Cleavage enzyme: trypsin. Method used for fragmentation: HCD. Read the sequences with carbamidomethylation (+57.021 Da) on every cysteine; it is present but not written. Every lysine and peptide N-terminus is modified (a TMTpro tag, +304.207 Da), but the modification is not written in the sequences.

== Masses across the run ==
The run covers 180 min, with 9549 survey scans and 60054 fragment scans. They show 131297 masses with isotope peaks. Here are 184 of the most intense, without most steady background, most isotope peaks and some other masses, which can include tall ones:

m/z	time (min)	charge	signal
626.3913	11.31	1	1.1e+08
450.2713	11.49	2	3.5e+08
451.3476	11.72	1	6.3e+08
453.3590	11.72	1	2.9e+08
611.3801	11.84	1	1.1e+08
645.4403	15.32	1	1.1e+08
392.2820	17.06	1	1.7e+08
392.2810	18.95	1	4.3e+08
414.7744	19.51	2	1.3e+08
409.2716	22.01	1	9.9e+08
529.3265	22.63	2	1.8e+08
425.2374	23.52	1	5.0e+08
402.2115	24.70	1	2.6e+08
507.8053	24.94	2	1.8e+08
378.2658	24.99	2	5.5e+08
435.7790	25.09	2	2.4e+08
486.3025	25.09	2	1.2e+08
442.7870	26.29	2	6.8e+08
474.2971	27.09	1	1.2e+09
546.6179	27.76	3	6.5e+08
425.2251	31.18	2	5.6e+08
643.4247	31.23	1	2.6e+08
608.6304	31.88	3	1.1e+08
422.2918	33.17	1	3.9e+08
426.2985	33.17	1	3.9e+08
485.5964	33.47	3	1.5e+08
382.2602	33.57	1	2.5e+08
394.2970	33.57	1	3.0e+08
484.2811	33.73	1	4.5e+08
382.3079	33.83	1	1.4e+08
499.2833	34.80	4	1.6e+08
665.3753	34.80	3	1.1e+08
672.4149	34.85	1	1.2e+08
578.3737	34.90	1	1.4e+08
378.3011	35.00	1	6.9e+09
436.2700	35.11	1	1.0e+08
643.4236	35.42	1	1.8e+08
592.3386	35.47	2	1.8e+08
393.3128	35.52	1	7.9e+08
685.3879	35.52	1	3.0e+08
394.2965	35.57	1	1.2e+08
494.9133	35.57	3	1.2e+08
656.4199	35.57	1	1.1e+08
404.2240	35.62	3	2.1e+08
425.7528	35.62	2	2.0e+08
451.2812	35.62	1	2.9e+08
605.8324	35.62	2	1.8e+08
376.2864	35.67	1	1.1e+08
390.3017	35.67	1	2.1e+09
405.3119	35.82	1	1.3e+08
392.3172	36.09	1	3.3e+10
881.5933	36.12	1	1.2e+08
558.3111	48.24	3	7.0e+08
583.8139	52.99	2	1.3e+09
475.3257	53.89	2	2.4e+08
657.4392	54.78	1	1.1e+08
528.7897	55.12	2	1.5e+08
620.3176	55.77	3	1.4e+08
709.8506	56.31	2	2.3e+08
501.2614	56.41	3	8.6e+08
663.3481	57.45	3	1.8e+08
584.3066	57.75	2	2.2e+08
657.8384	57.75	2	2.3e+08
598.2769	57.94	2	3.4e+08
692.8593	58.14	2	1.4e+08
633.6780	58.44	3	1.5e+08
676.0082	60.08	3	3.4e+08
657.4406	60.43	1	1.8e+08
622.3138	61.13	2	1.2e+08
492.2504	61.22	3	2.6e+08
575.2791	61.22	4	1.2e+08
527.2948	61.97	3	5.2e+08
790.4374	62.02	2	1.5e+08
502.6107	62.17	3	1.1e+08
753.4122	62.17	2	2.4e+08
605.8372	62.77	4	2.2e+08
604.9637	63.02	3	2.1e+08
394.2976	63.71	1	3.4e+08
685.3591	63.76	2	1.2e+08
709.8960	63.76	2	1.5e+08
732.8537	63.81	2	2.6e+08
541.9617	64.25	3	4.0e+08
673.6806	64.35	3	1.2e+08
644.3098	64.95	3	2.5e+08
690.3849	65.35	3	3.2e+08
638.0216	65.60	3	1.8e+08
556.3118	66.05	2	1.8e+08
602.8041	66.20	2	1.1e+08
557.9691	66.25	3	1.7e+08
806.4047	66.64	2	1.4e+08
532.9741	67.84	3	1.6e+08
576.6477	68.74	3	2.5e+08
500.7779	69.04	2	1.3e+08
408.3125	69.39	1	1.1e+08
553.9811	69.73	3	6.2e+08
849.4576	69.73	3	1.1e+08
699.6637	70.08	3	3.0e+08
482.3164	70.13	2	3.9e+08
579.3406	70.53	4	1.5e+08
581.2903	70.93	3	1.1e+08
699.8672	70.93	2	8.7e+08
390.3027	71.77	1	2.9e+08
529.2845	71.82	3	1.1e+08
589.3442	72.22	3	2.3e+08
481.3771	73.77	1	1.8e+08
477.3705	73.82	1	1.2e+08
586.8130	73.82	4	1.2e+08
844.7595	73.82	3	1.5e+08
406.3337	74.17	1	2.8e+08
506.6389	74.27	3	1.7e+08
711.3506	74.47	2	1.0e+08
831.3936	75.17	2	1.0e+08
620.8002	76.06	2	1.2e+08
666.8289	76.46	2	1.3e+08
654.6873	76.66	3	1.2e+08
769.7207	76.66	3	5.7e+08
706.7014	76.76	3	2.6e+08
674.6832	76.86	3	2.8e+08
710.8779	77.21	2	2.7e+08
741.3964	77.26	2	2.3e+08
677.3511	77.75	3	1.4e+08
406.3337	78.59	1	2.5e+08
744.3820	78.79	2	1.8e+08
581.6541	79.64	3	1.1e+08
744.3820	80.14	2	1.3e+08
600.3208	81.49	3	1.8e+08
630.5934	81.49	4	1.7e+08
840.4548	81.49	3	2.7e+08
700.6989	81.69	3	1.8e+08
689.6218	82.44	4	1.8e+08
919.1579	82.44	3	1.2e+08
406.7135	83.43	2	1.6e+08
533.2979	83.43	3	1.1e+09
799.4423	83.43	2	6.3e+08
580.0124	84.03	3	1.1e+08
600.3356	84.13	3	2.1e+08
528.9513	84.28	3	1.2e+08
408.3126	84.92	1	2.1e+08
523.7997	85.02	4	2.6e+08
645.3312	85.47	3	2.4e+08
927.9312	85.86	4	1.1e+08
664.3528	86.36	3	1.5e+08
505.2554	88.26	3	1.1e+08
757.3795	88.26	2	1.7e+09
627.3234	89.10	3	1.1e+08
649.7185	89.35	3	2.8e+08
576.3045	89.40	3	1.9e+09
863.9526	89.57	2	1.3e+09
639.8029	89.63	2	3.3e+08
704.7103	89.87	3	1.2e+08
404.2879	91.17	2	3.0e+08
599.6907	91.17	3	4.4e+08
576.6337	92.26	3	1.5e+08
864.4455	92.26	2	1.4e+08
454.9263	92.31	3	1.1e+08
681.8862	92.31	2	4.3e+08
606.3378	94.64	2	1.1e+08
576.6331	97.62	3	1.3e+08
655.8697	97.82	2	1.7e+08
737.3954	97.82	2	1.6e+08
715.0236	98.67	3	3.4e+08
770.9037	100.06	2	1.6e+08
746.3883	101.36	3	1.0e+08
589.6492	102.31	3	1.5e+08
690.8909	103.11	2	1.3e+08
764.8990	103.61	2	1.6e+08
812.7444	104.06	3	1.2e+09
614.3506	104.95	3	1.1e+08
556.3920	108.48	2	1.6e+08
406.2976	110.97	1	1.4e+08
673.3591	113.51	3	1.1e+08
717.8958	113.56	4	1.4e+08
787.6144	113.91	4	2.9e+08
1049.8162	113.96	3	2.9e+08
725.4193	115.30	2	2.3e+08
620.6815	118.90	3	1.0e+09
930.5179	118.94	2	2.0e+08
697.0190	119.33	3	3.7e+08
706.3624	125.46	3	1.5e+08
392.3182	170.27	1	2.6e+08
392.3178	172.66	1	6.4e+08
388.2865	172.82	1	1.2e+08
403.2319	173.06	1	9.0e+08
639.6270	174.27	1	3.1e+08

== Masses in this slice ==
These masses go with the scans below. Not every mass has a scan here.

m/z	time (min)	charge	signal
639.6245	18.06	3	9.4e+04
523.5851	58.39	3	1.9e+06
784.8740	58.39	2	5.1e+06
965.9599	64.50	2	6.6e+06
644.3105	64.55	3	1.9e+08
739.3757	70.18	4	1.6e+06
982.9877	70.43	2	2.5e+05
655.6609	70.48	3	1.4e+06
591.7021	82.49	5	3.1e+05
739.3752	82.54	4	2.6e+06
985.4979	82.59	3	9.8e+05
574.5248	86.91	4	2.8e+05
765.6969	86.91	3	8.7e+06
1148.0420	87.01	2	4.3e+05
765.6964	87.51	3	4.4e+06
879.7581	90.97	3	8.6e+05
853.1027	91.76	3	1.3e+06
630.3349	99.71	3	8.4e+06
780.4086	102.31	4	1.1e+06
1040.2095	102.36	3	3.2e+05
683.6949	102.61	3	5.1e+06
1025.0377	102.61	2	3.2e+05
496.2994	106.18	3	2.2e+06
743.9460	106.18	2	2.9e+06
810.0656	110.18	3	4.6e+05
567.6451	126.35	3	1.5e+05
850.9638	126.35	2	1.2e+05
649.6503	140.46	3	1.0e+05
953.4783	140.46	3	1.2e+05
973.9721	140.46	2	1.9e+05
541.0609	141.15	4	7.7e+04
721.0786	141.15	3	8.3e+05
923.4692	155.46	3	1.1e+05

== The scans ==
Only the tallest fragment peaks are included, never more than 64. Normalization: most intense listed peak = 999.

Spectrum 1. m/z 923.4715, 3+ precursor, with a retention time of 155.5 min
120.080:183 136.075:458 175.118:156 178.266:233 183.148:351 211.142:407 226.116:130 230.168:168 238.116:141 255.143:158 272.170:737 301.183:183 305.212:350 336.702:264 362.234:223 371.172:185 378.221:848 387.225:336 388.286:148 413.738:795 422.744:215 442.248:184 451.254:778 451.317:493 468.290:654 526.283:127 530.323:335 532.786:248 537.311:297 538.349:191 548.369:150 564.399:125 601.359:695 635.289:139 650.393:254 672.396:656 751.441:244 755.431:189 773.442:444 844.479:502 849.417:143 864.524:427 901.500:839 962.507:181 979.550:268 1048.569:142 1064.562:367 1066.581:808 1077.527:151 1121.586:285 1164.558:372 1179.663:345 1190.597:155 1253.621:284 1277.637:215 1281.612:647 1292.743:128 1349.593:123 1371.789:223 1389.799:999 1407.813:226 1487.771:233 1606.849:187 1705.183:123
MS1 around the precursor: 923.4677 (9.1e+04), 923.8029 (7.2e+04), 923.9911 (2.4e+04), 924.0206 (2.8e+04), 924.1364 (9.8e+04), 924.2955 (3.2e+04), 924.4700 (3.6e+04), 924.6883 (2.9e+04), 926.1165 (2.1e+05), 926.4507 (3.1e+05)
Possible identities:
#1 GPAAATAGYGCPLLSDLTLS[+79.9663]PVPR - 0.99
Fragment ions:
136.075	Imm-Y
175.118	y_1
183.148	int PL-CO
211.142	int PL
255.143	y_2-NH3
272.170	y_2
305.212	tag ion
362.234	b_1
371.172	int CPL
468.290	y_4
526.283	int PLLSD
530.323	b_3
537.311	y_5-H3PO4
601.359	b_4
635.289	y_5
650.393	y_6-H3PO4
672.396	b_5
751.441	y_7-H3PO4
755.431	b_6-H2O
773.442	b_6
844.479	b_7
849.417	y_7
864.524	y_8-H3PO4
901.500	b_8
962.507	y_8
979.550	y_9-H3PO4
1064.562	b_9
1066.581	y_10-H3PO4
1077.527	y_9
1121.586	b_10
1164.558	y_10
1179.663	y_11-H3PO4
1253.621	a_11
1277.637	y_11
1281.612	b_11
1292.743	y_12-H3PO4
1389.799	y_13-H3PO4
1487.771	y_13
1606.849	y_15-H3PO4

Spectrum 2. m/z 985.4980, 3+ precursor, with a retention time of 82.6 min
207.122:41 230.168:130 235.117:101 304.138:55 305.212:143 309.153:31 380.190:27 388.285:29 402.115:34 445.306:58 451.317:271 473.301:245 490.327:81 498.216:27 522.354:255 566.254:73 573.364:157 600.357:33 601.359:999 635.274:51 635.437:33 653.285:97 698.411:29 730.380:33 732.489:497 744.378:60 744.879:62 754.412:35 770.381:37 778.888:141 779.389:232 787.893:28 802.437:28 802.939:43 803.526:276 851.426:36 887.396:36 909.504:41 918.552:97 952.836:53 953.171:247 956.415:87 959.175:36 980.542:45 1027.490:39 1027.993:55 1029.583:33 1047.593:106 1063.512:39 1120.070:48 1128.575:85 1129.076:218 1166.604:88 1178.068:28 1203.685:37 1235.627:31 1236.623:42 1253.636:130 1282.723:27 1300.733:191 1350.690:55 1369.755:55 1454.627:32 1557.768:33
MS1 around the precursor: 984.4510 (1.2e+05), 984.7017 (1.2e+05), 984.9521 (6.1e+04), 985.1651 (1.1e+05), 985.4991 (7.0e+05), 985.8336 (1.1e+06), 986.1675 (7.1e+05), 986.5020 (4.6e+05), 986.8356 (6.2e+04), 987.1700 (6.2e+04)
Possible identities:
#1 PAQPPNAGESPHS[+79.9663]PGVEDAPIAK - 0.99
Fragment ions:
207.122	int PH-CO
235.117	int PH
305.212	tag ion
309.153	int PPN
380.190	int PPNA
402.115	int PHS[+79.9663]
445.306	a_2
451.317	y_1
473.301	b_2
498.216	int PGVED
522.354	y_2
566.254	int PPNAGE
573.364	a_3
601.359	b_3
635.437	y_3
698.411	b_4
732.489	y_4
744.378	b_12 2+
744.879	b_12 2+ M+1
778.888	b_13-H3PO4 2+
779.389	b_13-H3PO4 2+ M+1
802.437	y_13-H3PO4 2+
802.939	y_13-H3PO4 2+ M+1
803.526	y_5
851.426	y_13 2+
909.504	b_6
918.552	y_6
952.836	prec-H3PO4 3+
980.542	b_7
1027.490	b_18-H3PO4 2+
1027.993	b_18-H3PO4 2+ M+1
1029.583	y_7-H2O
1047.593	y_7
1128.575	y_20-H3PO4 2+
1129.076	y_20-H3PO4 2+ M+1
1166.604	b_9
1203.685	y_9
1235.627	b_10-H2O
1236.623	b_10-H2O M+1
1253.636	b_10
1282.723	y_10-H2O
1300.733	y_10
1350.690	b_11
1369.755	y_11-H3PO4

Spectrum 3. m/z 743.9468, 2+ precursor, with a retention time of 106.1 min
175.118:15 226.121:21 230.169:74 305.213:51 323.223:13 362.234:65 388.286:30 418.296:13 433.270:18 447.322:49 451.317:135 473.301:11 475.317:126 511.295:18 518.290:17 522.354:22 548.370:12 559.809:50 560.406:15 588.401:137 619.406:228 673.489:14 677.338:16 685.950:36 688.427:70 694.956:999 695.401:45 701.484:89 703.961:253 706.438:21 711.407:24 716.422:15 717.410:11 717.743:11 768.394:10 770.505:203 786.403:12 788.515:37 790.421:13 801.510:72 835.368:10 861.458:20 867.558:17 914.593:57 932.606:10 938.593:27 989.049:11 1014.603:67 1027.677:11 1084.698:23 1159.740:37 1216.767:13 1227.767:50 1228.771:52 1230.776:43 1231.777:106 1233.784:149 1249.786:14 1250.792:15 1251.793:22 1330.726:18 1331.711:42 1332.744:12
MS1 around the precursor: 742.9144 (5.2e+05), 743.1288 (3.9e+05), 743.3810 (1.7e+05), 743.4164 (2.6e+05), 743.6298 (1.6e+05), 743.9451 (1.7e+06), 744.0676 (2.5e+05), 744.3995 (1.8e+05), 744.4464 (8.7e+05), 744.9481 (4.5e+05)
Possible identities:
#1 GILIS[+79.9663]PAK - 0.99
Fragment ions:
305.213	tag ion
362.234	b_1
447.322	a_2
451.317	y_1
475.317	b_2
522.354	y_2
560.406	a_3
588.401	b_3
619.406	y_3
673.489	a_4
688.427	y_4-H3PO4
694.956	prec-H3PO4 2+
701.484	b_4
768.394	y_4-H2O
770.505	b_5-H3PO4
786.403	y_4
801.510	y_5-H3PO4
867.558	b_6-H3PO4
914.593	y_6-H3PO4
938.593	b_7-H3PO4
1027.677	y_7-H3PO4

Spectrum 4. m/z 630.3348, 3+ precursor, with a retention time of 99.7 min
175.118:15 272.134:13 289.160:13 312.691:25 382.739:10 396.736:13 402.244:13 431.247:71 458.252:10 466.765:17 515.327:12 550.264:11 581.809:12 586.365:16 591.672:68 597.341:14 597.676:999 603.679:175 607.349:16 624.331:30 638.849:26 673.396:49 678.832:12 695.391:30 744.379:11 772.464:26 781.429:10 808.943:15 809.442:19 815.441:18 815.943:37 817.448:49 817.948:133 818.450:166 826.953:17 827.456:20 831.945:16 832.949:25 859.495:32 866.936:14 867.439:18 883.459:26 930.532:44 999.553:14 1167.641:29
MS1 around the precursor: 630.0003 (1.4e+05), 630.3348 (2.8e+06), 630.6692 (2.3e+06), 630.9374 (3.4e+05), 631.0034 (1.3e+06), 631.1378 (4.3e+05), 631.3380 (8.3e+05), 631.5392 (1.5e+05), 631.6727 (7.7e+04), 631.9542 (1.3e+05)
Possible identities: no peptide assigned

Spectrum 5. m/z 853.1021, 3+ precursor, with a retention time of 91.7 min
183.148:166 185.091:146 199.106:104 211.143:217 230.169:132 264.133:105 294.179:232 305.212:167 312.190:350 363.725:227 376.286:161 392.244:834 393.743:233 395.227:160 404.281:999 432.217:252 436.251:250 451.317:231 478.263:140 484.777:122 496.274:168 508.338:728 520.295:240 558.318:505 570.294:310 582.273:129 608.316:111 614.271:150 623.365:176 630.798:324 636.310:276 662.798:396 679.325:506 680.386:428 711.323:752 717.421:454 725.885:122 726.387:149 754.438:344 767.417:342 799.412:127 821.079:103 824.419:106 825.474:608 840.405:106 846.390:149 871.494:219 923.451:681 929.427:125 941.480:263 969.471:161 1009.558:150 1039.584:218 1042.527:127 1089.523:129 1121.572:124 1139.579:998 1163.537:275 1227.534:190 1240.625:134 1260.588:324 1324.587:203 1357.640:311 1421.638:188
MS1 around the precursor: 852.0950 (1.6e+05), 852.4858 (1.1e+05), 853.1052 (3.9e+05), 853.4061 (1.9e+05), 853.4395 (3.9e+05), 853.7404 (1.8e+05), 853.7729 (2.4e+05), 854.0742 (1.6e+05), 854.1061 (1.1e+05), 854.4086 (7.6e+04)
Possible identities:
#1 SPS[+79.9663]PVAPSPLTPTSSSGDGK - 0.98
Fragment ions:
183.148	int PL-CO
185.091	int PS
199.106	int TP
211.143	int PL
305.212	tag ion
312.190	y_3 2+
392.244	b_1
395.227	int PSPL
451.317	y_1
496.274	int PSPLT
508.338	y_2
558.318	b_3-H3PO4
570.294	y_9 2+
623.365	y_3
680.386	y_4
725.885	y_12 2+
726.387	y_12 2+ M+1
754.438	b_5-H3PO4
767.417	y_5
825.474	b_6-H3PO4
923.451	b_6
941.480	y_7
1009.558	b_8-H3PO4
1042.527	y_8
1089.523	b_8-H2O
1121.572	y_9-H2O
1139.579	y_9
1240.625	y_10

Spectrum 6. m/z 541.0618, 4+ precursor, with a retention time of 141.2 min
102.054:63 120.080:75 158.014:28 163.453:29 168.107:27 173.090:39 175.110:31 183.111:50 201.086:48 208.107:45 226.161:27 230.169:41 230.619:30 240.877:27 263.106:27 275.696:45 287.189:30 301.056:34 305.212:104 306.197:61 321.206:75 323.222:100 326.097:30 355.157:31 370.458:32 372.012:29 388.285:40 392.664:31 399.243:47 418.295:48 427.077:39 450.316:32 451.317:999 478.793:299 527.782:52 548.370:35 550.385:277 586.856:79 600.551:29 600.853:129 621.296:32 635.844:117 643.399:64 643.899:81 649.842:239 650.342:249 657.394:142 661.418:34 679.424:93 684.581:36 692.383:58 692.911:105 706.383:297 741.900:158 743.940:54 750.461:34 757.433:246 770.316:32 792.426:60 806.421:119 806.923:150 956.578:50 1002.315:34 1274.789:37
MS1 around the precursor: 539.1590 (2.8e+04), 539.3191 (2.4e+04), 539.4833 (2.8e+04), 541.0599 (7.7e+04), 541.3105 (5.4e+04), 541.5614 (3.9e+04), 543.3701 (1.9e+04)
Possible identities:
#1 LAERLS[+79.9663]PFLAEVK - 0.95
Fragment ions:
102.054	Imm-E
120.080	Imm-F
173.090	int AE-CO
201.086	int AE
226.161	y_1 2+
275.696	y_2 2+
305.212	tag ion
418.295	b_1
451.317	y_1
478.793	b_6-H3PO4 2+
527.782	b_6 2+
550.385	y_2
600.853	b_8-H3PO4 2+
649.842	b_8 2+
650.342	b_8 2+ M+1
657.394	b_9-H3PO4 2+
661.418	y_3-H2O
679.424	y_3
692.911	b_10-H3PO4 2+
706.383	b_9 2+
741.900	b_10 2+
750.461	y_4
757.433	b_11-H3PO4 2+
806.421	b_11 2+
806.923	b_11 2+ M+1
956.578	b_6-H3PO4

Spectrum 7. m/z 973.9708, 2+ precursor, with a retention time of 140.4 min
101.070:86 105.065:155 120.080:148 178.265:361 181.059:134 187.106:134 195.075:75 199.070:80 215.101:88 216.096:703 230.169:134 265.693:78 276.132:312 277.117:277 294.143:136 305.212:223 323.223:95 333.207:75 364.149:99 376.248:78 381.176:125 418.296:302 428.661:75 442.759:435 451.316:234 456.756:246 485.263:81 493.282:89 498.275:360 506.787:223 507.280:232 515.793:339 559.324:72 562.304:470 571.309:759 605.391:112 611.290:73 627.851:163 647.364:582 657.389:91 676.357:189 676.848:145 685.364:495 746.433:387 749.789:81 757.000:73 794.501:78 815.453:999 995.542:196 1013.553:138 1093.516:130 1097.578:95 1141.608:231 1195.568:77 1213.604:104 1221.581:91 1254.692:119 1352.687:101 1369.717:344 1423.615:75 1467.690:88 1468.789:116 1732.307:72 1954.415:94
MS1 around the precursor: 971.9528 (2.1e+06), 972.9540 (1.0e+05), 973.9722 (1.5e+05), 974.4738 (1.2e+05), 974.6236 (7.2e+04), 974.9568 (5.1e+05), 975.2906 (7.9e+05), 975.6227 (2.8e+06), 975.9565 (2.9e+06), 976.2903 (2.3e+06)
Possible identities:
#1 LGGDVS[+79.9663]PTQIDVSQF - 0.99
Fragment ions:
101.070	Imm-Q
120.080	Imm-F
276.132	y_2-H2O
277.117	y_2-NH3
294.143	y_2
305.212	tag ion
364.149	y_3-NH3
381.176	y_3
418.296	b_1
647.364	b_4
746.433	b_5
815.453	b_6-H3PO4
1013.553	b_8-H3PO4
1093.516	b_8-H2O
1141.608	b_9-H3PO4
1221.581	b_9-H2O
1254.692	b_10-H3PO4
1352.687	b_10
1369.717	b_11-H3PO4
1467.690	b_11
1468.789	b_12-H3PO4

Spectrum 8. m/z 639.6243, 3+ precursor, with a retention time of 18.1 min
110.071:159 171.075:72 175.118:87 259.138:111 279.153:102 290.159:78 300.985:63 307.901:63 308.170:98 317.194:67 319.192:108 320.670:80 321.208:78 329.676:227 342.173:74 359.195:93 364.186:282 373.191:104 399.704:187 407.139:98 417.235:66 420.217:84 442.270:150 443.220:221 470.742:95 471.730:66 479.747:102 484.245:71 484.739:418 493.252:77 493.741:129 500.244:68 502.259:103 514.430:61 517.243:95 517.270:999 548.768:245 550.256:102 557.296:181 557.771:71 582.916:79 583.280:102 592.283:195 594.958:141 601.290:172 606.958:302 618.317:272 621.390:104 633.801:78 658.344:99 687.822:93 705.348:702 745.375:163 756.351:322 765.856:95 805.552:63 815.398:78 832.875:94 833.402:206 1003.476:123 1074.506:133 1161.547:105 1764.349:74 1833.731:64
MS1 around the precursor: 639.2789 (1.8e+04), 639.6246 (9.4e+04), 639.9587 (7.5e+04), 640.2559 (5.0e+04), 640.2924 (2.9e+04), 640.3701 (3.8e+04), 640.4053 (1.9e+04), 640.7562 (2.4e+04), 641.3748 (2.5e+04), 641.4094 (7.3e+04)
Possible identities:
#1 HDTSAS[+79.9663]TQSTPASSR - 0.90
#2 HDTSAST[+79.9663]QSTPASSR - 0.05
Too few site-determining ions to place the modification firmly.
Fragment ions for the first candidate:
110.071	Imm-H
175.118	y_1
259.138	y_5 2+
279.153	b_2 2+
320.670	b_3-H2O 2+
329.676	b_3 2+
364.186	b_4-H2O 2+
373.191	b_4 2+
399.704	b_5-H2O 2+
420.217	y_4
442.270	b_1
443.220	b_6-H3PO4 2+
493.741	b_7-H3PO4 2+
500.244	y_5-NH3
517.270	y_5
557.296	b_2
557.771	b_8-H3PO4 2+
601.290	y_6-NH3
606.958	prec-H3PO4 3+
618.317	y_6
658.344	b_3
705.348	y_7
745.375	b_4
815.398	y_8-H2O
833.402	y_8
1003.476	y_10-H3PO4
1074.506	y_11-H3PO4
1161.547	y_12-H3PO4

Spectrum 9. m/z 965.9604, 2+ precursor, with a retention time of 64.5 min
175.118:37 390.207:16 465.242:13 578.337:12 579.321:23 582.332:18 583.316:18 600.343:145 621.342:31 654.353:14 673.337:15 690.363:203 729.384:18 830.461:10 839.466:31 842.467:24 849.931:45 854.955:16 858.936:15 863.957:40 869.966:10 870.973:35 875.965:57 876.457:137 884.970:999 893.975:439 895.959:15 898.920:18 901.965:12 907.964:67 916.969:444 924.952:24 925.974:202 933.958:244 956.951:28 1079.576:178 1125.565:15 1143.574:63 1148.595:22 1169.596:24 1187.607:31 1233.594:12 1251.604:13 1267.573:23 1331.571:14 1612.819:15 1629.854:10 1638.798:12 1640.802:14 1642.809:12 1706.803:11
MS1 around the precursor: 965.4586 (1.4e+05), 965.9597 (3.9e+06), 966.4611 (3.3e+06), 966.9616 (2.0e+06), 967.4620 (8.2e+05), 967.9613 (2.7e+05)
Possible identities:
#1 CRS[+79.9663]PGM[+15.9949]LEPLGSAR - 0.99
Fragment ions:
175.118	y_1
390.207	y_4
465.242	b_1
582.332	y_6-H2O
583.316	y_6-NH3
600.343	y_6
621.342	b_2
690.363	b_3-H3PO4
729.384	y_7
842.467	y_8
916.969	prec-H3PO4 2+
933.958	prec-CH4SO 2+
956.951	prec-H2O 2+
1079.576	y_11-CH4SO
1125.565	y_11-H2O
1143.574	y_11
1233.594	b_8-H3PO4
1267.573	b_8-CH4SO
1331.571	b_8

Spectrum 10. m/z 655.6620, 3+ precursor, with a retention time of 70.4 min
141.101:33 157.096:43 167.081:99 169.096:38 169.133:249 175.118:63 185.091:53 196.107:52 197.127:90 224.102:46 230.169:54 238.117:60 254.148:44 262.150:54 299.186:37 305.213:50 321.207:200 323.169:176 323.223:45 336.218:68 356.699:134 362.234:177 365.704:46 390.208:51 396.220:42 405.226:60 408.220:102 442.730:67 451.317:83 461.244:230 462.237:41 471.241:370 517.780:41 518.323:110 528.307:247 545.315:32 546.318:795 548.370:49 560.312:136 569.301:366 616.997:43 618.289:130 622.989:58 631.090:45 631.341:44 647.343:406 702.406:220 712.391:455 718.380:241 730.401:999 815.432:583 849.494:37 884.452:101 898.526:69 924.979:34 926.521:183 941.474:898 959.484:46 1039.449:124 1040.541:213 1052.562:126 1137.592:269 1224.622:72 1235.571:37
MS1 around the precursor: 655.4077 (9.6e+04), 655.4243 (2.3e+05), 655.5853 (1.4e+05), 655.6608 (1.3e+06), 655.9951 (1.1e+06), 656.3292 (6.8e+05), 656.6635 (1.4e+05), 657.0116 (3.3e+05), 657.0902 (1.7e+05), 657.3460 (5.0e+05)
Possible identities:
#1 GPSPSPVGS[+79.9663]PASVAQSR - 0.99
Fragment ions:
141.101	int PA-CO
157.096	int VG
167.081	int PS-H2O
169.096	int PA
169.133	int PV-CO
175.118	y_1
185.091	int PS
197.127	int PV
254.148	int PVG
262.150	y_2
305.213	tag ion
362.234	b_1
390.208	y_3
408.220	y_8 2+
442.730	y_9-H3PO4 2+
461.244	y_4
471.241	y_10-H3PO4 2+
518.323	a_3
528.307	b_3-H2O
546.318	b_3
560.312	y_5
569.301	y_12-H3PO4 2+
618.289	y_12 2+
647.343	y_6
702.406	a_5
712.391	b_5-H2O
718.380	y_7
730.401	b_5
815.432	y_8
884.452	y_9-H3PO4
898.526	a_7
926.521	b_7
941.474	y_10-H3PO4
1039.449	y_10
1040.541	y_11-H3PO4
1052.562	b_9-H3PO4
1137.592	y_12-H3PO4
1224.622	y_13-H3PO4
1235.571	y_12

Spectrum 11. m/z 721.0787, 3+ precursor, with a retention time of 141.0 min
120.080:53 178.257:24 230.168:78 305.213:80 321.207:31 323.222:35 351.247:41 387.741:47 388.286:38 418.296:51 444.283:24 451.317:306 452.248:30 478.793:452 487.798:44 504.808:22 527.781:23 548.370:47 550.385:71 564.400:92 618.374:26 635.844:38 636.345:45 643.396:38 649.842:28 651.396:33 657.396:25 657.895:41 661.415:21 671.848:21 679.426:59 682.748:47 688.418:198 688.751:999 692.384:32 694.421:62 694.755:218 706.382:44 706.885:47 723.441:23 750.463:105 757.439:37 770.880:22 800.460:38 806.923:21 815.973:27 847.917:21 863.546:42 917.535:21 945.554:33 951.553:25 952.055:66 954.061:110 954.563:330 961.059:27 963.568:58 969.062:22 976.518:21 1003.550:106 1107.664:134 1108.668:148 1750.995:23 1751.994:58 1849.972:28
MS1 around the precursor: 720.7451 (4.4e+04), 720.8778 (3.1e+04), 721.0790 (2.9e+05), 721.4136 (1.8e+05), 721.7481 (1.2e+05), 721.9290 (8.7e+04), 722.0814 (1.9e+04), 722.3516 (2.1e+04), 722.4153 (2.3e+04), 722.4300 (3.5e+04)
Same neutral mass as scan 6, at another charge and at about the same time. Shared peaks include that scan's b_1, b_6 2+, b_8 2+, b_9 2+, y_1, y_2, y_3 and y_4.
Possible identities:
#1 LAERLS[+79.9663]PFLAEVK - 0.99
Fragment ions:
120.080	Imm-F
305.213	tag ion
387.741	b_4 2+
418.296	b_1
444.283	b_5 2+
451.317	y_1
478.793	b_6-H3PO4 2+
527.781	b_6 2+
550.385	y_2
618.374	b_3
649.842	b_8 2+
657.396	b_9-H3PO4 2+
661.415	y_3-H2O
679.426	y_3
688.418	prec-H3PO4 3+
706.382	b_9 2+
706.885	b_9 2+ M+1
723.441	y_10-H3PO4 2+
750.463	y_4
863.546	y_5
1107.664	y_7
1108.668	y_7 M+1

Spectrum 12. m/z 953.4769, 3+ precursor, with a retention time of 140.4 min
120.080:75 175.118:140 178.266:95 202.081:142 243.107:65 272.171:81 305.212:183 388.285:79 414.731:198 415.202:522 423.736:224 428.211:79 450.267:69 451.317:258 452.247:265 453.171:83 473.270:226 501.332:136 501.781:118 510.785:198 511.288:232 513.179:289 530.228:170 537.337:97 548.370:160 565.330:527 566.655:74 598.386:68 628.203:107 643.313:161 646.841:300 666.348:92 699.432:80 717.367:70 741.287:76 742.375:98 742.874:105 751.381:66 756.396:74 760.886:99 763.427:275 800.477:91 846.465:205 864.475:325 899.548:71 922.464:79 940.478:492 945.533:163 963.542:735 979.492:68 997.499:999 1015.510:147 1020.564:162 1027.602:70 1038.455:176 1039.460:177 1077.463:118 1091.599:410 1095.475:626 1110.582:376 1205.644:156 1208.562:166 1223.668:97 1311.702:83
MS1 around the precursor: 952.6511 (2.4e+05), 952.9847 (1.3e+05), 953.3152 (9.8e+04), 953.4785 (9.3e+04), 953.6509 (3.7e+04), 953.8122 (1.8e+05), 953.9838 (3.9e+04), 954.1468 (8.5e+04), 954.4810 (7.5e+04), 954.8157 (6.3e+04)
Possible identities:
#1 M[+15.9949]LPTTVGANSGTSLLGPSLLDGNS[+79.9663]R - 0.95
Fragment ions:
175.118	y_1
202.081	int NS
243.107	int GAN
305.212	tag ion
415.202	y_4-H3PO4
452.247	b_1
501.332	b_2-CH4SO
513.179	y_4
530.228	y_5-H3PO4
537.337	a_2
565.330	b_2
598.386	b_3-CH4SO
628.203	y_5
643.313	y_6-H3PO4
699.432	b_4-CH4SO
741.287	y_6
756.396	y_7-H3PO4
763.427	b_4
800.477	b_5-CH4SO
846.465	b_5-H2O
864.475	b_5
899.548	b_6-CH4SO
940.478	y_9-H3PO4
945.533	b_6-H2O
963.542	b_6
997.499	y_10-H3PO4
1020.564	b_7
1027.602	b_8-CH4SO
1038.455	y_9
1039.460	y_9 M+1
1077.463	y_10-H2O
1091.599	b_8
1095.475	y_10
1110.582	y_11-H3PO4
1205.644	b_9
1208.562	y_11
1223.668	y_12-H3PO4

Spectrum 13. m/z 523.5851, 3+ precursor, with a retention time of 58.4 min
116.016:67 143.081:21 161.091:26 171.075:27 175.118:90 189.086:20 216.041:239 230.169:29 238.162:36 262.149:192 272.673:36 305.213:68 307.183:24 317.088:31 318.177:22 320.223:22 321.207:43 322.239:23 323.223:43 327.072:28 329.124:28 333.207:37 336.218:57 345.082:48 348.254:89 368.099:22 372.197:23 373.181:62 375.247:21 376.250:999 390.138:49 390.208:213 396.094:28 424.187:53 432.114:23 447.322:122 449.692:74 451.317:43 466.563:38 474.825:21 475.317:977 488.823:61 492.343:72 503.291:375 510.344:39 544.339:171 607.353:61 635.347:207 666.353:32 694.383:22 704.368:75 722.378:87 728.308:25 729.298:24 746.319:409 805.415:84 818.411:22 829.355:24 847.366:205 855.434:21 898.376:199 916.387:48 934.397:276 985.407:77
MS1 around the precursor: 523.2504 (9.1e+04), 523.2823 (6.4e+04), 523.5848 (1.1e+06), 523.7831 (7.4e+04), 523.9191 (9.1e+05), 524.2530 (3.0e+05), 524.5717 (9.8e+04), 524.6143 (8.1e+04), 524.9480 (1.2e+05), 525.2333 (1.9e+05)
Possible identities:
#1 AVCSTY[+79.9663]LQSR - 0.99
Fragment ions:
161.091	int ST-CO
171.075	int ST-H2O
175.118	y_1
189.086	int ST
216.041	Imm-Y(ph)
262.149	y_2
305.213	tag ion
317.088	int TY[+79.9663]-CO
327.072	int TY[+79.9663]-H2O
345.082	int TY[+79.9663]
348.254	a_1
372.197	y_3-H2O
373.181	y_3-NH3
376.250	b_1
390.208	y_3
424.187	y_6 2+
432.114	int STY[+79.9663]
447.322	a_2
475.317	b_2
503.291	y_4
607.353	a_3
635.347	b_3
694.383	a_4
704.368	b_4-H2O
722.378	b_4
728.308	y_5-H2O
729.298	y_5-NH3
746.319	y_5
805.415	b_5-H2O
829.355	y_6-H2O
847.366	y_6
916.387	y_7-H2O
934.397	y_7

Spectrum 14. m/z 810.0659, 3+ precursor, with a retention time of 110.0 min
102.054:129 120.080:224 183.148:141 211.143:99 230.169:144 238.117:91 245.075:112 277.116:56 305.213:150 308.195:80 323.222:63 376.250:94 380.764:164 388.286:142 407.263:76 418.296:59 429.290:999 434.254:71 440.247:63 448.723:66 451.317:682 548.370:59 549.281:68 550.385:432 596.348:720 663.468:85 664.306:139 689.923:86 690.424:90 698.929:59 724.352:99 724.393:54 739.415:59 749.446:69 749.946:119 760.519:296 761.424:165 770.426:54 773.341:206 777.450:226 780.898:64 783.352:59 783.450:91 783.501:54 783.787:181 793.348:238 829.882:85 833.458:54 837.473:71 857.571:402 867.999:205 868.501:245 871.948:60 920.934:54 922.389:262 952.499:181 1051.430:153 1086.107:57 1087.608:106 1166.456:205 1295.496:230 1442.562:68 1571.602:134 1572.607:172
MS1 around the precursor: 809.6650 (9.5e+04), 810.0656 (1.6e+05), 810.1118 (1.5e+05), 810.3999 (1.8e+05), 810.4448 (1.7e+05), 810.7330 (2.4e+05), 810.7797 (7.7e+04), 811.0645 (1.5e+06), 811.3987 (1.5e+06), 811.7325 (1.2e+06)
Possible identities:
#1 EDDEEEDEFEPPIVK - 0.99
Fragment ions:
102.054	Imm-E
120.080	Imm-F
183.148	int PI-CO
211.143	int PI
245.075	int DE
277.116	int EF
305.213	tag ion
308.195	int PPI
380.764	y_4 2+
407.263	int PPIV
429.290	y_5 2+
434.254	b_1
451.317	y_1
549.281	b_2
550.385	y_2
663.468	y_3
664.306	b_3
760.519	y_4
793.348	b_4
857.571	y_5
922.389	b_5
1051.430	b_6
1166.456	b_7
1295.496	b_8
1442.562	b_9
1571.602	b_10
1572.607	b_10 M+1

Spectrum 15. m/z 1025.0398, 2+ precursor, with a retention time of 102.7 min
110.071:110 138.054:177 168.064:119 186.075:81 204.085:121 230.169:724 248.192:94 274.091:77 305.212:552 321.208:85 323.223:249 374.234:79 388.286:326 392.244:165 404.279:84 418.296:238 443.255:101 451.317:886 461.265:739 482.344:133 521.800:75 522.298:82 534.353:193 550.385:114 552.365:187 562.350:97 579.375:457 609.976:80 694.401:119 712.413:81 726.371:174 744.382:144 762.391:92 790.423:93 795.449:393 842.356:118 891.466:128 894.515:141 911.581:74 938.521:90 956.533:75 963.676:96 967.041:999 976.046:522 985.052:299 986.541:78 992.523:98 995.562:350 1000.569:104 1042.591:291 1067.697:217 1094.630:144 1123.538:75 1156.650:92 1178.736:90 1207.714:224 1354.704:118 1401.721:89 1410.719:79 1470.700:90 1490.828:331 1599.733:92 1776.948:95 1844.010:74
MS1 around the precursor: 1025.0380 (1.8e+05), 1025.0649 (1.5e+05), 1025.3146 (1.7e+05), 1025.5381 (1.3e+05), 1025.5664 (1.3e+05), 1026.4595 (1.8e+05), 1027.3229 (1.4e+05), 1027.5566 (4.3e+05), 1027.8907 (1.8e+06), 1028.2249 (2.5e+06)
Possible identities:
#1 SS[+79.9663]PADLVTVTDQK - 0.98
Fragment ions:
305.212	tag ion
392.244	b_1
451.317	y_1
461.265	b_2-H3PO4
562.350	y_2-NH3
579.375	y_2
694.401	y_3
744.382	b_5-H3PO4
795.449	y_4
842.356	b_5
894.515	y_5
956.533	b_7-H3PO4
976.046	prec-H3PO4 2+
995.562	y_6
1094.630	y_7
1156.650	b_9-H3PO4
1207.714	y_8
1470.700	b_11
1490.828	y_11

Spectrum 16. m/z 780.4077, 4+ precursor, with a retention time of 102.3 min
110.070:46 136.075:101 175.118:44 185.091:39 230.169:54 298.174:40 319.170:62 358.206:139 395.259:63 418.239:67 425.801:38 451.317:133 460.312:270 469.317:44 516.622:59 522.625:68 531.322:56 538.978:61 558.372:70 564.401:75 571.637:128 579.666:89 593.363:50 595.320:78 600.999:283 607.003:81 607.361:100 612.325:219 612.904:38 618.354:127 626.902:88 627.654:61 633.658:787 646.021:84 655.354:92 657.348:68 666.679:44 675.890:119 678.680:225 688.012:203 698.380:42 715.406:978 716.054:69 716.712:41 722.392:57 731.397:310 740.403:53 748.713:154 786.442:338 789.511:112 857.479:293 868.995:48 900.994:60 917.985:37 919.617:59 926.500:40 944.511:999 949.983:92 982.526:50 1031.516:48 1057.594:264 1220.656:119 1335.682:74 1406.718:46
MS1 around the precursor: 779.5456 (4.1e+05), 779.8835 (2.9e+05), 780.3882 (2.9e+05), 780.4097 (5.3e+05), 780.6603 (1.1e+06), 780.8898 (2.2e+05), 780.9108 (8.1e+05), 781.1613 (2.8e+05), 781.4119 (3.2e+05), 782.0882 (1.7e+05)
Possible identities:
#1 KLS[+79.9663]PVHSQM[+15.9949]ADYISAAPSLVGSR - 0.98
Fragment ions:
110.070	Imm-H
136.075	Imm-Y
175.118	y_1
185.091	int PS
298.174	int PSL
319.170	y_3
358.206	y_7 2+
418.239	y_4
425.801	b_2 2+
460.312	b_3-H3PO4 2+
522.625	b_8 3+
531.322	y_5
558.372	b_5-H3PO4 2+
571.637	b_9 3+
595.320	b_10 3+
607.361	b_5 2+
618.354	y_6
626.902	b_6-H3PO4 2+
633.658	b_11 3+
675.890	b_6 2+
688.012	b_12 3+
698.380	y_7-NH3
715.406	y_7
786.442	y_8
857.479	y_9
900.994	b_11-H3PO4 2+
919.617	b_3-H3PO4
926.500	y_10-H2O
944.511	y_10
949.983	b_11 2+
982.526	b_12-H3PO4 2+
1031.516	b_12 2+
1057.594	y_11
1220.656	y_12
1335.682	y_13
1406.718	y_14

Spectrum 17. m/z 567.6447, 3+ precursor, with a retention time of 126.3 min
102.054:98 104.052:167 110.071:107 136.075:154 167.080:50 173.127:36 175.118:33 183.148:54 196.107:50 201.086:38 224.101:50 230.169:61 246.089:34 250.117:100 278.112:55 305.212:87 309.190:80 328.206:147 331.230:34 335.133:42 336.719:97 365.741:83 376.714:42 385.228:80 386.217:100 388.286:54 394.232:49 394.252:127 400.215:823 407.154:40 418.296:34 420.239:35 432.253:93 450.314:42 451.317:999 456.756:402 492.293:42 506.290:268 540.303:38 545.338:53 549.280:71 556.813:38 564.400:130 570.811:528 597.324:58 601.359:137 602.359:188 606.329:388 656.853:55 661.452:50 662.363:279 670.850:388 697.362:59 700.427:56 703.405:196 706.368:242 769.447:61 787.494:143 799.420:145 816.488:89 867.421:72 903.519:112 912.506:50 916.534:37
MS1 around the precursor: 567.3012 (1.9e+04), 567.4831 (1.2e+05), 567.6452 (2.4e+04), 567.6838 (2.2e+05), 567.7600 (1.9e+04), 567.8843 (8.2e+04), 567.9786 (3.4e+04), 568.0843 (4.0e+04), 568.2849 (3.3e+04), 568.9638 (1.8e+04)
Possible identities:
#1 LS[+79.9663]NVSLTGLGTVR - 0.85
#2 something unlisted - 0.15
Fragment ions:
175.118	y_1
305.212	tag ion
418.296	b_1
432.253	y_4
545.338	y_5
601.359	b_3-H3PO4
602.359	y_6
700.427	b_4-H3PO4
703.405	y_7
816.488	y_8
867.421	b_5-H2O
903.519	y_9

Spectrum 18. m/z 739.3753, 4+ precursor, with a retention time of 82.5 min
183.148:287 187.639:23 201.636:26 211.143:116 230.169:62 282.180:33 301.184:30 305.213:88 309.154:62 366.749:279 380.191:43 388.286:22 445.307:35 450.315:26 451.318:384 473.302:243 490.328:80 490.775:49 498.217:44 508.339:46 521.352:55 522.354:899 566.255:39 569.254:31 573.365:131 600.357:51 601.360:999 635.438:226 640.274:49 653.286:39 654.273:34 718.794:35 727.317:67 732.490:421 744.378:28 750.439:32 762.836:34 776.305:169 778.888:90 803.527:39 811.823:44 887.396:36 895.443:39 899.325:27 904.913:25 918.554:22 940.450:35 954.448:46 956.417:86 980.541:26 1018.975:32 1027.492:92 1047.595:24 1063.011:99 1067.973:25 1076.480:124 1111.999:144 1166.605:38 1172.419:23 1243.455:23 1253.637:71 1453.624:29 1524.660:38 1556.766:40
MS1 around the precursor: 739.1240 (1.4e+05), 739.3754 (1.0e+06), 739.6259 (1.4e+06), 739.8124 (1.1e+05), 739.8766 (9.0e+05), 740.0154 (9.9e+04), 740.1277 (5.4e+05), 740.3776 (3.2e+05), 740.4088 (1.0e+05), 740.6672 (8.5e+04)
The same neutral mass as scan 2, in a different charge state and at about the same time. Shared peaks include that scan's b_12 2+, y_1, y_2, y_3, y_4, y_5, y_6 and y_7.
Possible identities:
#1 PAQPPNAGESPHS[+79.9663]PGVEDAPIAK - 0.98
Fragment ions:
183.148	int PI-CO
211.143	int PI
282.180	int API
305.213	tag ion
309.154	int PPN
366.749	y_4 2+
380.191	int PPNA
445.307	a_2
451.318	y_1
473.302	b_2
498.217	int PGVED
522.354	y_2
566.255	int PPNAGE
569.254	int PGVEDA
573.365	a_3
601.360	b_3
635.438	y_3
732.490	y_4
744.378	b_12 2+
778.888	b_13-H3PO4 2+
803.527	y_5
904.913	b_15 2+
918.554	y_6
954.448	b_16 2+
980.541	b_7
1018.975	b_17 2+
1027.492	b_18-H3PO4 2+
1047.595	y_7
1063.011	b_19-H3PO4 2+
1067.973	b_18-NH3 2+
1076.480	b_18 2+
1111.999	b_19 2+
1166.605	b_9
1253.637	b_10
1556.766	b_13-H3PO4

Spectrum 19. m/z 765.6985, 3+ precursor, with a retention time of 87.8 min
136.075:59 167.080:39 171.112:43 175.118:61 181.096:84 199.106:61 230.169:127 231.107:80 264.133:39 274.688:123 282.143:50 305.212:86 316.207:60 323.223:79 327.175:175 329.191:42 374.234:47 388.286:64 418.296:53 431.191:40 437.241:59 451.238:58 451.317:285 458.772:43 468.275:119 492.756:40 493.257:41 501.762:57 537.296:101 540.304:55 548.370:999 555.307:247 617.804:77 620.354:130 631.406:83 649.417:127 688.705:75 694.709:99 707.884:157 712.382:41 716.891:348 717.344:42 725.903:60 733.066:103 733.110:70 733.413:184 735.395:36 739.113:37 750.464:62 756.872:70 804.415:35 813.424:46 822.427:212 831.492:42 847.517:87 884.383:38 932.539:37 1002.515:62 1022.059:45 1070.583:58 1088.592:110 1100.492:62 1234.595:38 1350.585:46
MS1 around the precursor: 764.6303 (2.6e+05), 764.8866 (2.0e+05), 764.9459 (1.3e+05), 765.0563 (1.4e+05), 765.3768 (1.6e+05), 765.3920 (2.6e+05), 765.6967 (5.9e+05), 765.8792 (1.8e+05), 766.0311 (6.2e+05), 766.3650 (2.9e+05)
Possible identities:
#1 YSPTS[+79.9663]PTYS[+79.9663]PTTPK - 0.75
#2 YSPT[+79.9663]SPTYS[+79.9663]PTTPK - 0.15
Too few site-determining ions to place the modification firmly.
Fragment ions for the first candidate:
136.075	Imm-Y
171.112	int PT-CO
181.096	int PT-H2O
199.106	int PT
274.688	y_2 2+
305.212	tag ion
316.207	y_3-H2O 2+
451.317	y_1
458.772	y_6-H3PO4 2+
468.275	b_1
537.296	b_2-H2O
540.304	y_7-H3PO4 2+
548.370	y_2
555.307	b_2
631.406	y_3-H2O
649.417	y_3
735.395	b_4-H2O
750.464	y_4
822.427	b_5-H3PO4
847.517	y_5
1100.492	b_7-H2O
1350.585	b_9-H3PO4

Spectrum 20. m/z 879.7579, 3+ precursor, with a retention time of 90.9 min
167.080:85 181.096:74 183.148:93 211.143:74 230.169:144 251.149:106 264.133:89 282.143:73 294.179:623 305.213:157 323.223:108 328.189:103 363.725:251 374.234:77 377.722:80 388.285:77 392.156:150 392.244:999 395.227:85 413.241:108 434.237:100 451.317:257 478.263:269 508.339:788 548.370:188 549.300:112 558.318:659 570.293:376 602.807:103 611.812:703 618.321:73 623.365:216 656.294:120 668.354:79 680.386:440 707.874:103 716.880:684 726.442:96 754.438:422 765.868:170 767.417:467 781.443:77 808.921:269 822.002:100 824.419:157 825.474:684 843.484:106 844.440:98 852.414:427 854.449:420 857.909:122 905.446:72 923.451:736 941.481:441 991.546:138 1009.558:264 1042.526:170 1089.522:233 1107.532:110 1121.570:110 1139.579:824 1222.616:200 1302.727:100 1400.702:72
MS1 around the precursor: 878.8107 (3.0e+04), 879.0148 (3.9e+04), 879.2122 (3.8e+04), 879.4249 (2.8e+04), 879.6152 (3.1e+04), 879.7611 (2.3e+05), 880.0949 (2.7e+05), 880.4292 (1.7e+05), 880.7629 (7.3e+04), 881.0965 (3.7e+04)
Against scan 5, this peptide measures about 79.97 Da heavier. Shared peaks include scan 5's y_2, y_3, y_4, y_5, y_7, y_8, y_9 and y_9 2+. Moved by the same mass, divided by the ion's charge: that scan's y_12 2+ to 765.868.
Possible identities:
#1 SPS[+79.9663]PVAPSPLT[+79.9663]PTSSSGDGK - 0.98
Fragment ions:
183.148	int PL-CO
211.143	int PL
264.133	int PSP-H2O
282.143	int PSP
305.213	tag ion
392.156	int PLT[+79.9663]
392.244	b_1
395.227	int PSPL
451.317	y_1
508.339	y_2
549.300	int PVAPSP
558.318	b_3-H3PO4
570.293	y_9 2+
611.812	y_10-H3PO4 2+
623.365	y_3
656.294	b_3
668.354	y_11-H3PO4 2+
680.386	y_4
716.880	y_12-H3PO4 2+
754.438	b_5-H3PO4
765.868	y_12 2+
767.417	y_5
808.921	y_14-H3PO4 2+
824.419	a_5
825.474	b_6-H3PO4
844.440	y_15-H3PO4 2+
852.414	b_5
854.449	y_6
857.909	y_14 2+
905.446	b_6-H2O
923.451	b_6
941.481	y_7
1009.558	b_8-H3PO4
1042.526	y_8
1089.522	b_8-H2O
1107.532	b_8
1121.570	y_9-H2O
1139.579	y_9
1222.616	y_10-H3PO4
1400.702	b_11-H3PO4

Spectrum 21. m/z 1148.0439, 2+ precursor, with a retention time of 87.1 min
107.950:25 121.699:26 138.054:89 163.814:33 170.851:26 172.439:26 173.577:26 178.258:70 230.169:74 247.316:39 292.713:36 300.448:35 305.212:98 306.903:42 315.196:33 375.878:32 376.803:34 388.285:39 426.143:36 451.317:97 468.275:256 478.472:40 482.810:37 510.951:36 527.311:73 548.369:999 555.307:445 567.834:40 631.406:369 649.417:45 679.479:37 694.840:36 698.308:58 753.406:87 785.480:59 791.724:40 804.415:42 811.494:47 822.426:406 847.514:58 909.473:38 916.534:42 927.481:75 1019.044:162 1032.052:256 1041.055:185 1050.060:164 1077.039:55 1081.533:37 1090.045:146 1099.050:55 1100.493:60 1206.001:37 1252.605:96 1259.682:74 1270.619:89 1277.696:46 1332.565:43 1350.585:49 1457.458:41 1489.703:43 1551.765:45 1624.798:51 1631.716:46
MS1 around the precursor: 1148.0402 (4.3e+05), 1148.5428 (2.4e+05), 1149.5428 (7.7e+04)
Possible identities:
#1 YSPTS[+79.9663]PTYSPTT[+79.9663]PK - 0.55
#2 YSPTS[+79.9663]PTYSPT[+79.9663]TPK - 0.30
#3 YSPTS[+79.9663]PTYS[+79.9663]PTTPK - 0.15
Too few site-determining ions to place the modification firmly.
Fragment ions for the first candidate:
305.212	tag ion
451.317	y_1
468.275	b_1
527.311	a_2
548.369	y_2
555.307	b_2
631.406	y_3-H3PO4
753.406	b_4
822.426	b_5-H3PO4
909.473	y_5-H2O
916.534	y_6-H3PO4
927.481	y_5
1099.050	prec-H3PO4 2+
1100.493	b_7-H2O
1270.619	b_9-H3PO4
1277.696	y_9-H3PO4
1350.585	b_9-H2O

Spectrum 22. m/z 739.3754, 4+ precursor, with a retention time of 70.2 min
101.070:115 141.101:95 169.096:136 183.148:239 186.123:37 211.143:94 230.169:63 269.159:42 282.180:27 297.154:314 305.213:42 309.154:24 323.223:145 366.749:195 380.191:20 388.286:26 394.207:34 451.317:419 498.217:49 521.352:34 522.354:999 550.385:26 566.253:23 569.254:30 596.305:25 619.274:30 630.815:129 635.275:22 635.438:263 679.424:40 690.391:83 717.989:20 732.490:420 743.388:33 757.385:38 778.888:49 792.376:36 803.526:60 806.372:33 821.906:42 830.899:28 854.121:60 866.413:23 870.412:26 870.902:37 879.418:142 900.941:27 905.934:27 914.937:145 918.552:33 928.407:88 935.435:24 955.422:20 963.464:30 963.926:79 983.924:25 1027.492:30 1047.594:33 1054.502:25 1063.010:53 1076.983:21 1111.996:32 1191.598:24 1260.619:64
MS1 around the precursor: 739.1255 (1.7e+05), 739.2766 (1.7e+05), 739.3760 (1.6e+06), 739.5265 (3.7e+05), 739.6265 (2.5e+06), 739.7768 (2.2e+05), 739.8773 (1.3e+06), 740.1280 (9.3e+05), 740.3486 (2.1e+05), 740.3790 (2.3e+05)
Same neutral mass as scan 2, in a different charge state, but 12 min earlier. A modification may sit on another residue here, which would move the fragments between the two sites. Shared peaks include scan 2's y_1, y_2, y_3, y_4, y_5, y_6 and y_7.
Possible identities:
#1 PAQPPNAGES[+79.9663]PHSPGVEDAPIAK - 0.50
#2 PAQPPNAGESPHS[+79.9663]PGVEDAPIAK - 0.40
Too few site-determining ions to place the modification firmly.
Fragment ions for the first candidate:
101.070	Imm-Q
141.101	int AP-CO
169.096	int AP
183.148	int PI-CO
211.143	int PI
282.180	int API
297.154	int AQP
305.213	tag ion
309.154	int PPN
366.749	y_4 2+
380.191	int PPNA
394.207	int AQPP
451.317	y_1
498.217	int PGVED
522.354	y_2
566.253	int PPNAGE
569.254	int PGVEDA
635.438	y_3
732.490	y_4
778.888	b_13-H3PO4 2+
803.526	y_5
918.552	y_6
1027.492	b_18-H3PO4 2+
1047.594	y_7
1063.010	b_19-H3PO4 2+
1111.996	b_19 2+

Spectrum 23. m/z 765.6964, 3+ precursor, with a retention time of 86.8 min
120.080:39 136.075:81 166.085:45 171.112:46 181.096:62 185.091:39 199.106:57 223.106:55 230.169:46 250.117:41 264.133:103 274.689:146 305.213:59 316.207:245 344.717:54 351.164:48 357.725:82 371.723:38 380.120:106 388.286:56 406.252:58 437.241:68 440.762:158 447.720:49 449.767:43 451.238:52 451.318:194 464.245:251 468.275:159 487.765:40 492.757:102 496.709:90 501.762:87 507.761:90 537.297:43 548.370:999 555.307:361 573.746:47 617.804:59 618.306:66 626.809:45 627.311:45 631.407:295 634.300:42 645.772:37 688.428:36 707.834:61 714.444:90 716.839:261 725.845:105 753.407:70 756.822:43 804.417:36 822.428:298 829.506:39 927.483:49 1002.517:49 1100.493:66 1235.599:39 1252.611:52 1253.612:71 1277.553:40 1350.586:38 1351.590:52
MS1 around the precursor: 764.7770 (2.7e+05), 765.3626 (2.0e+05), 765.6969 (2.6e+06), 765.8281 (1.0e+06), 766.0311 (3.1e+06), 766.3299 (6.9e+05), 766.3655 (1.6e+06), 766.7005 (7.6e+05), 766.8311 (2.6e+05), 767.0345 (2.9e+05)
Possible identities:
#1 YSPTS[+79.9663]PTYSPTT[+79.9663]PK - 0.95
Fragment ions:
136.075	Imm-Y
171.112	int PT-CO
181.096	int PT-H2O
185.091	int SP
199.106	int PT
274.689	y_2 2+
305.213	tag ion
316.207	y_3-H3PO4 2+
380.120	int PTT[+79.9663]
451.318	y_1
464.245	y_5 2+
468.275	b_1
507.761	y_6 2+
537.297	b_2-H2O
548.370	y_2
555.307	b_2
631.407	y_3-H3PO4
753.407	b_4
822.428	b_5-H3PO4
829.506	y_5-H3PO4
927.483	y_5
1100.493	b_7-H2O
1350.586	b_9-H2O
1351.590	b_9-H2O M+1

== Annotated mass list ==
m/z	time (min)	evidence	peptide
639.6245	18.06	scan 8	HDTSAS[+79.9663]TQSTPASSR (site uncertain)
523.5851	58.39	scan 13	AVCSTY[+79.9663]LQSR
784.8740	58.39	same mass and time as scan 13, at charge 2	AVCSTY[+79.9663]LQSR
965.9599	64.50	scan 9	CRS[+79.9663]PGM[+15.9949]LEPLGSAR
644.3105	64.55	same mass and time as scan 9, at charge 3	CRS[+79.9663]PGM[+15.9949]LEPLGSAR
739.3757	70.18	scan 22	PAQPPNAGES[+79.9663]PHSPGVEDAPIAK (site uncertain)
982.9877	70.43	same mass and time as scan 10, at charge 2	GPSPSPVGS[+79.9663]PASVAQSR
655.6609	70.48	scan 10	GPSPSPVGS[+79.9663]PASVAQSR
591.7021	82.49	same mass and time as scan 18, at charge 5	PAQPPNAGESPHS[+79.9663]PGVEDAPIAK
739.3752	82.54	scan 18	PAQPPNAGESPHS[+79.9663]PGVEDAPIAK
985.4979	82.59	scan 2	PAQPPNAGESPHS[+79.9663]PGVEDAPIAK
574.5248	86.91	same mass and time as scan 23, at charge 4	YSPTS[+79.9663]PTYSPTT[+79.9663]PK
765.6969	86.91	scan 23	YSPTS[+79.9663]PTYSPTT[+79.9663]PK
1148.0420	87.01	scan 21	YSPTS[+79.9663]PTYSPTT[+79.9663]PK (site uncertain)
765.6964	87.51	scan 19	YSPTS[+79.9663]PTYS[+79.9663]PTTPK (site uncertain)
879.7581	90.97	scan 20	SPS[+79.9663]PVAPSPLT[+79.9663]PTSSSGDGK
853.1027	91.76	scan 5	SPS[+79.9663]PVAPSPLTPTSSSGDGK
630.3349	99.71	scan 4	unknown
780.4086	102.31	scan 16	KLS[+79.9663]PVHSQM[+15.9949]ADYISAAPSLVGSR
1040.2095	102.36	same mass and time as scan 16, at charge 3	KLS[+79.9663]PVHSQM[+15.9949]ADYISAAPSLVGSR
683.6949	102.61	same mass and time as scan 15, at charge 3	SS[+79.9663]PADLVTVTDQK
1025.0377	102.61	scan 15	SS[+79.9663]PADLVTVTDQK
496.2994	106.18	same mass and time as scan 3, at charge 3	GILIS[+79.9663]PAK
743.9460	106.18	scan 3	GILIS[+79.9663]PAK
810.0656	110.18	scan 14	EDDEEEDEFEPPIVK
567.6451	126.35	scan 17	LS[+79.9663]NVSLTGLGTVR
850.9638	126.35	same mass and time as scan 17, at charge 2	LS[+79.9663]NVSLTGLGTVR
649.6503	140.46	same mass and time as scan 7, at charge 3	LGGDVS[+79.9663]PTQIDVSQF
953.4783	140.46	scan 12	M[+15.9949]LPTTVGANSGTSLLGPSLLDGNS[+79.9663]R
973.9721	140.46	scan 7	LGGDVS[+79.9663]PTQIDVSQF
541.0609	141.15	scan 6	LAERLS[+79.9663]PFLAEVK
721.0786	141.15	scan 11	LAERLS[+79.9663]PFLAEVK
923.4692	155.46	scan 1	GPAAATAGYGCPLLSDLTLS[+79.9663]PVPR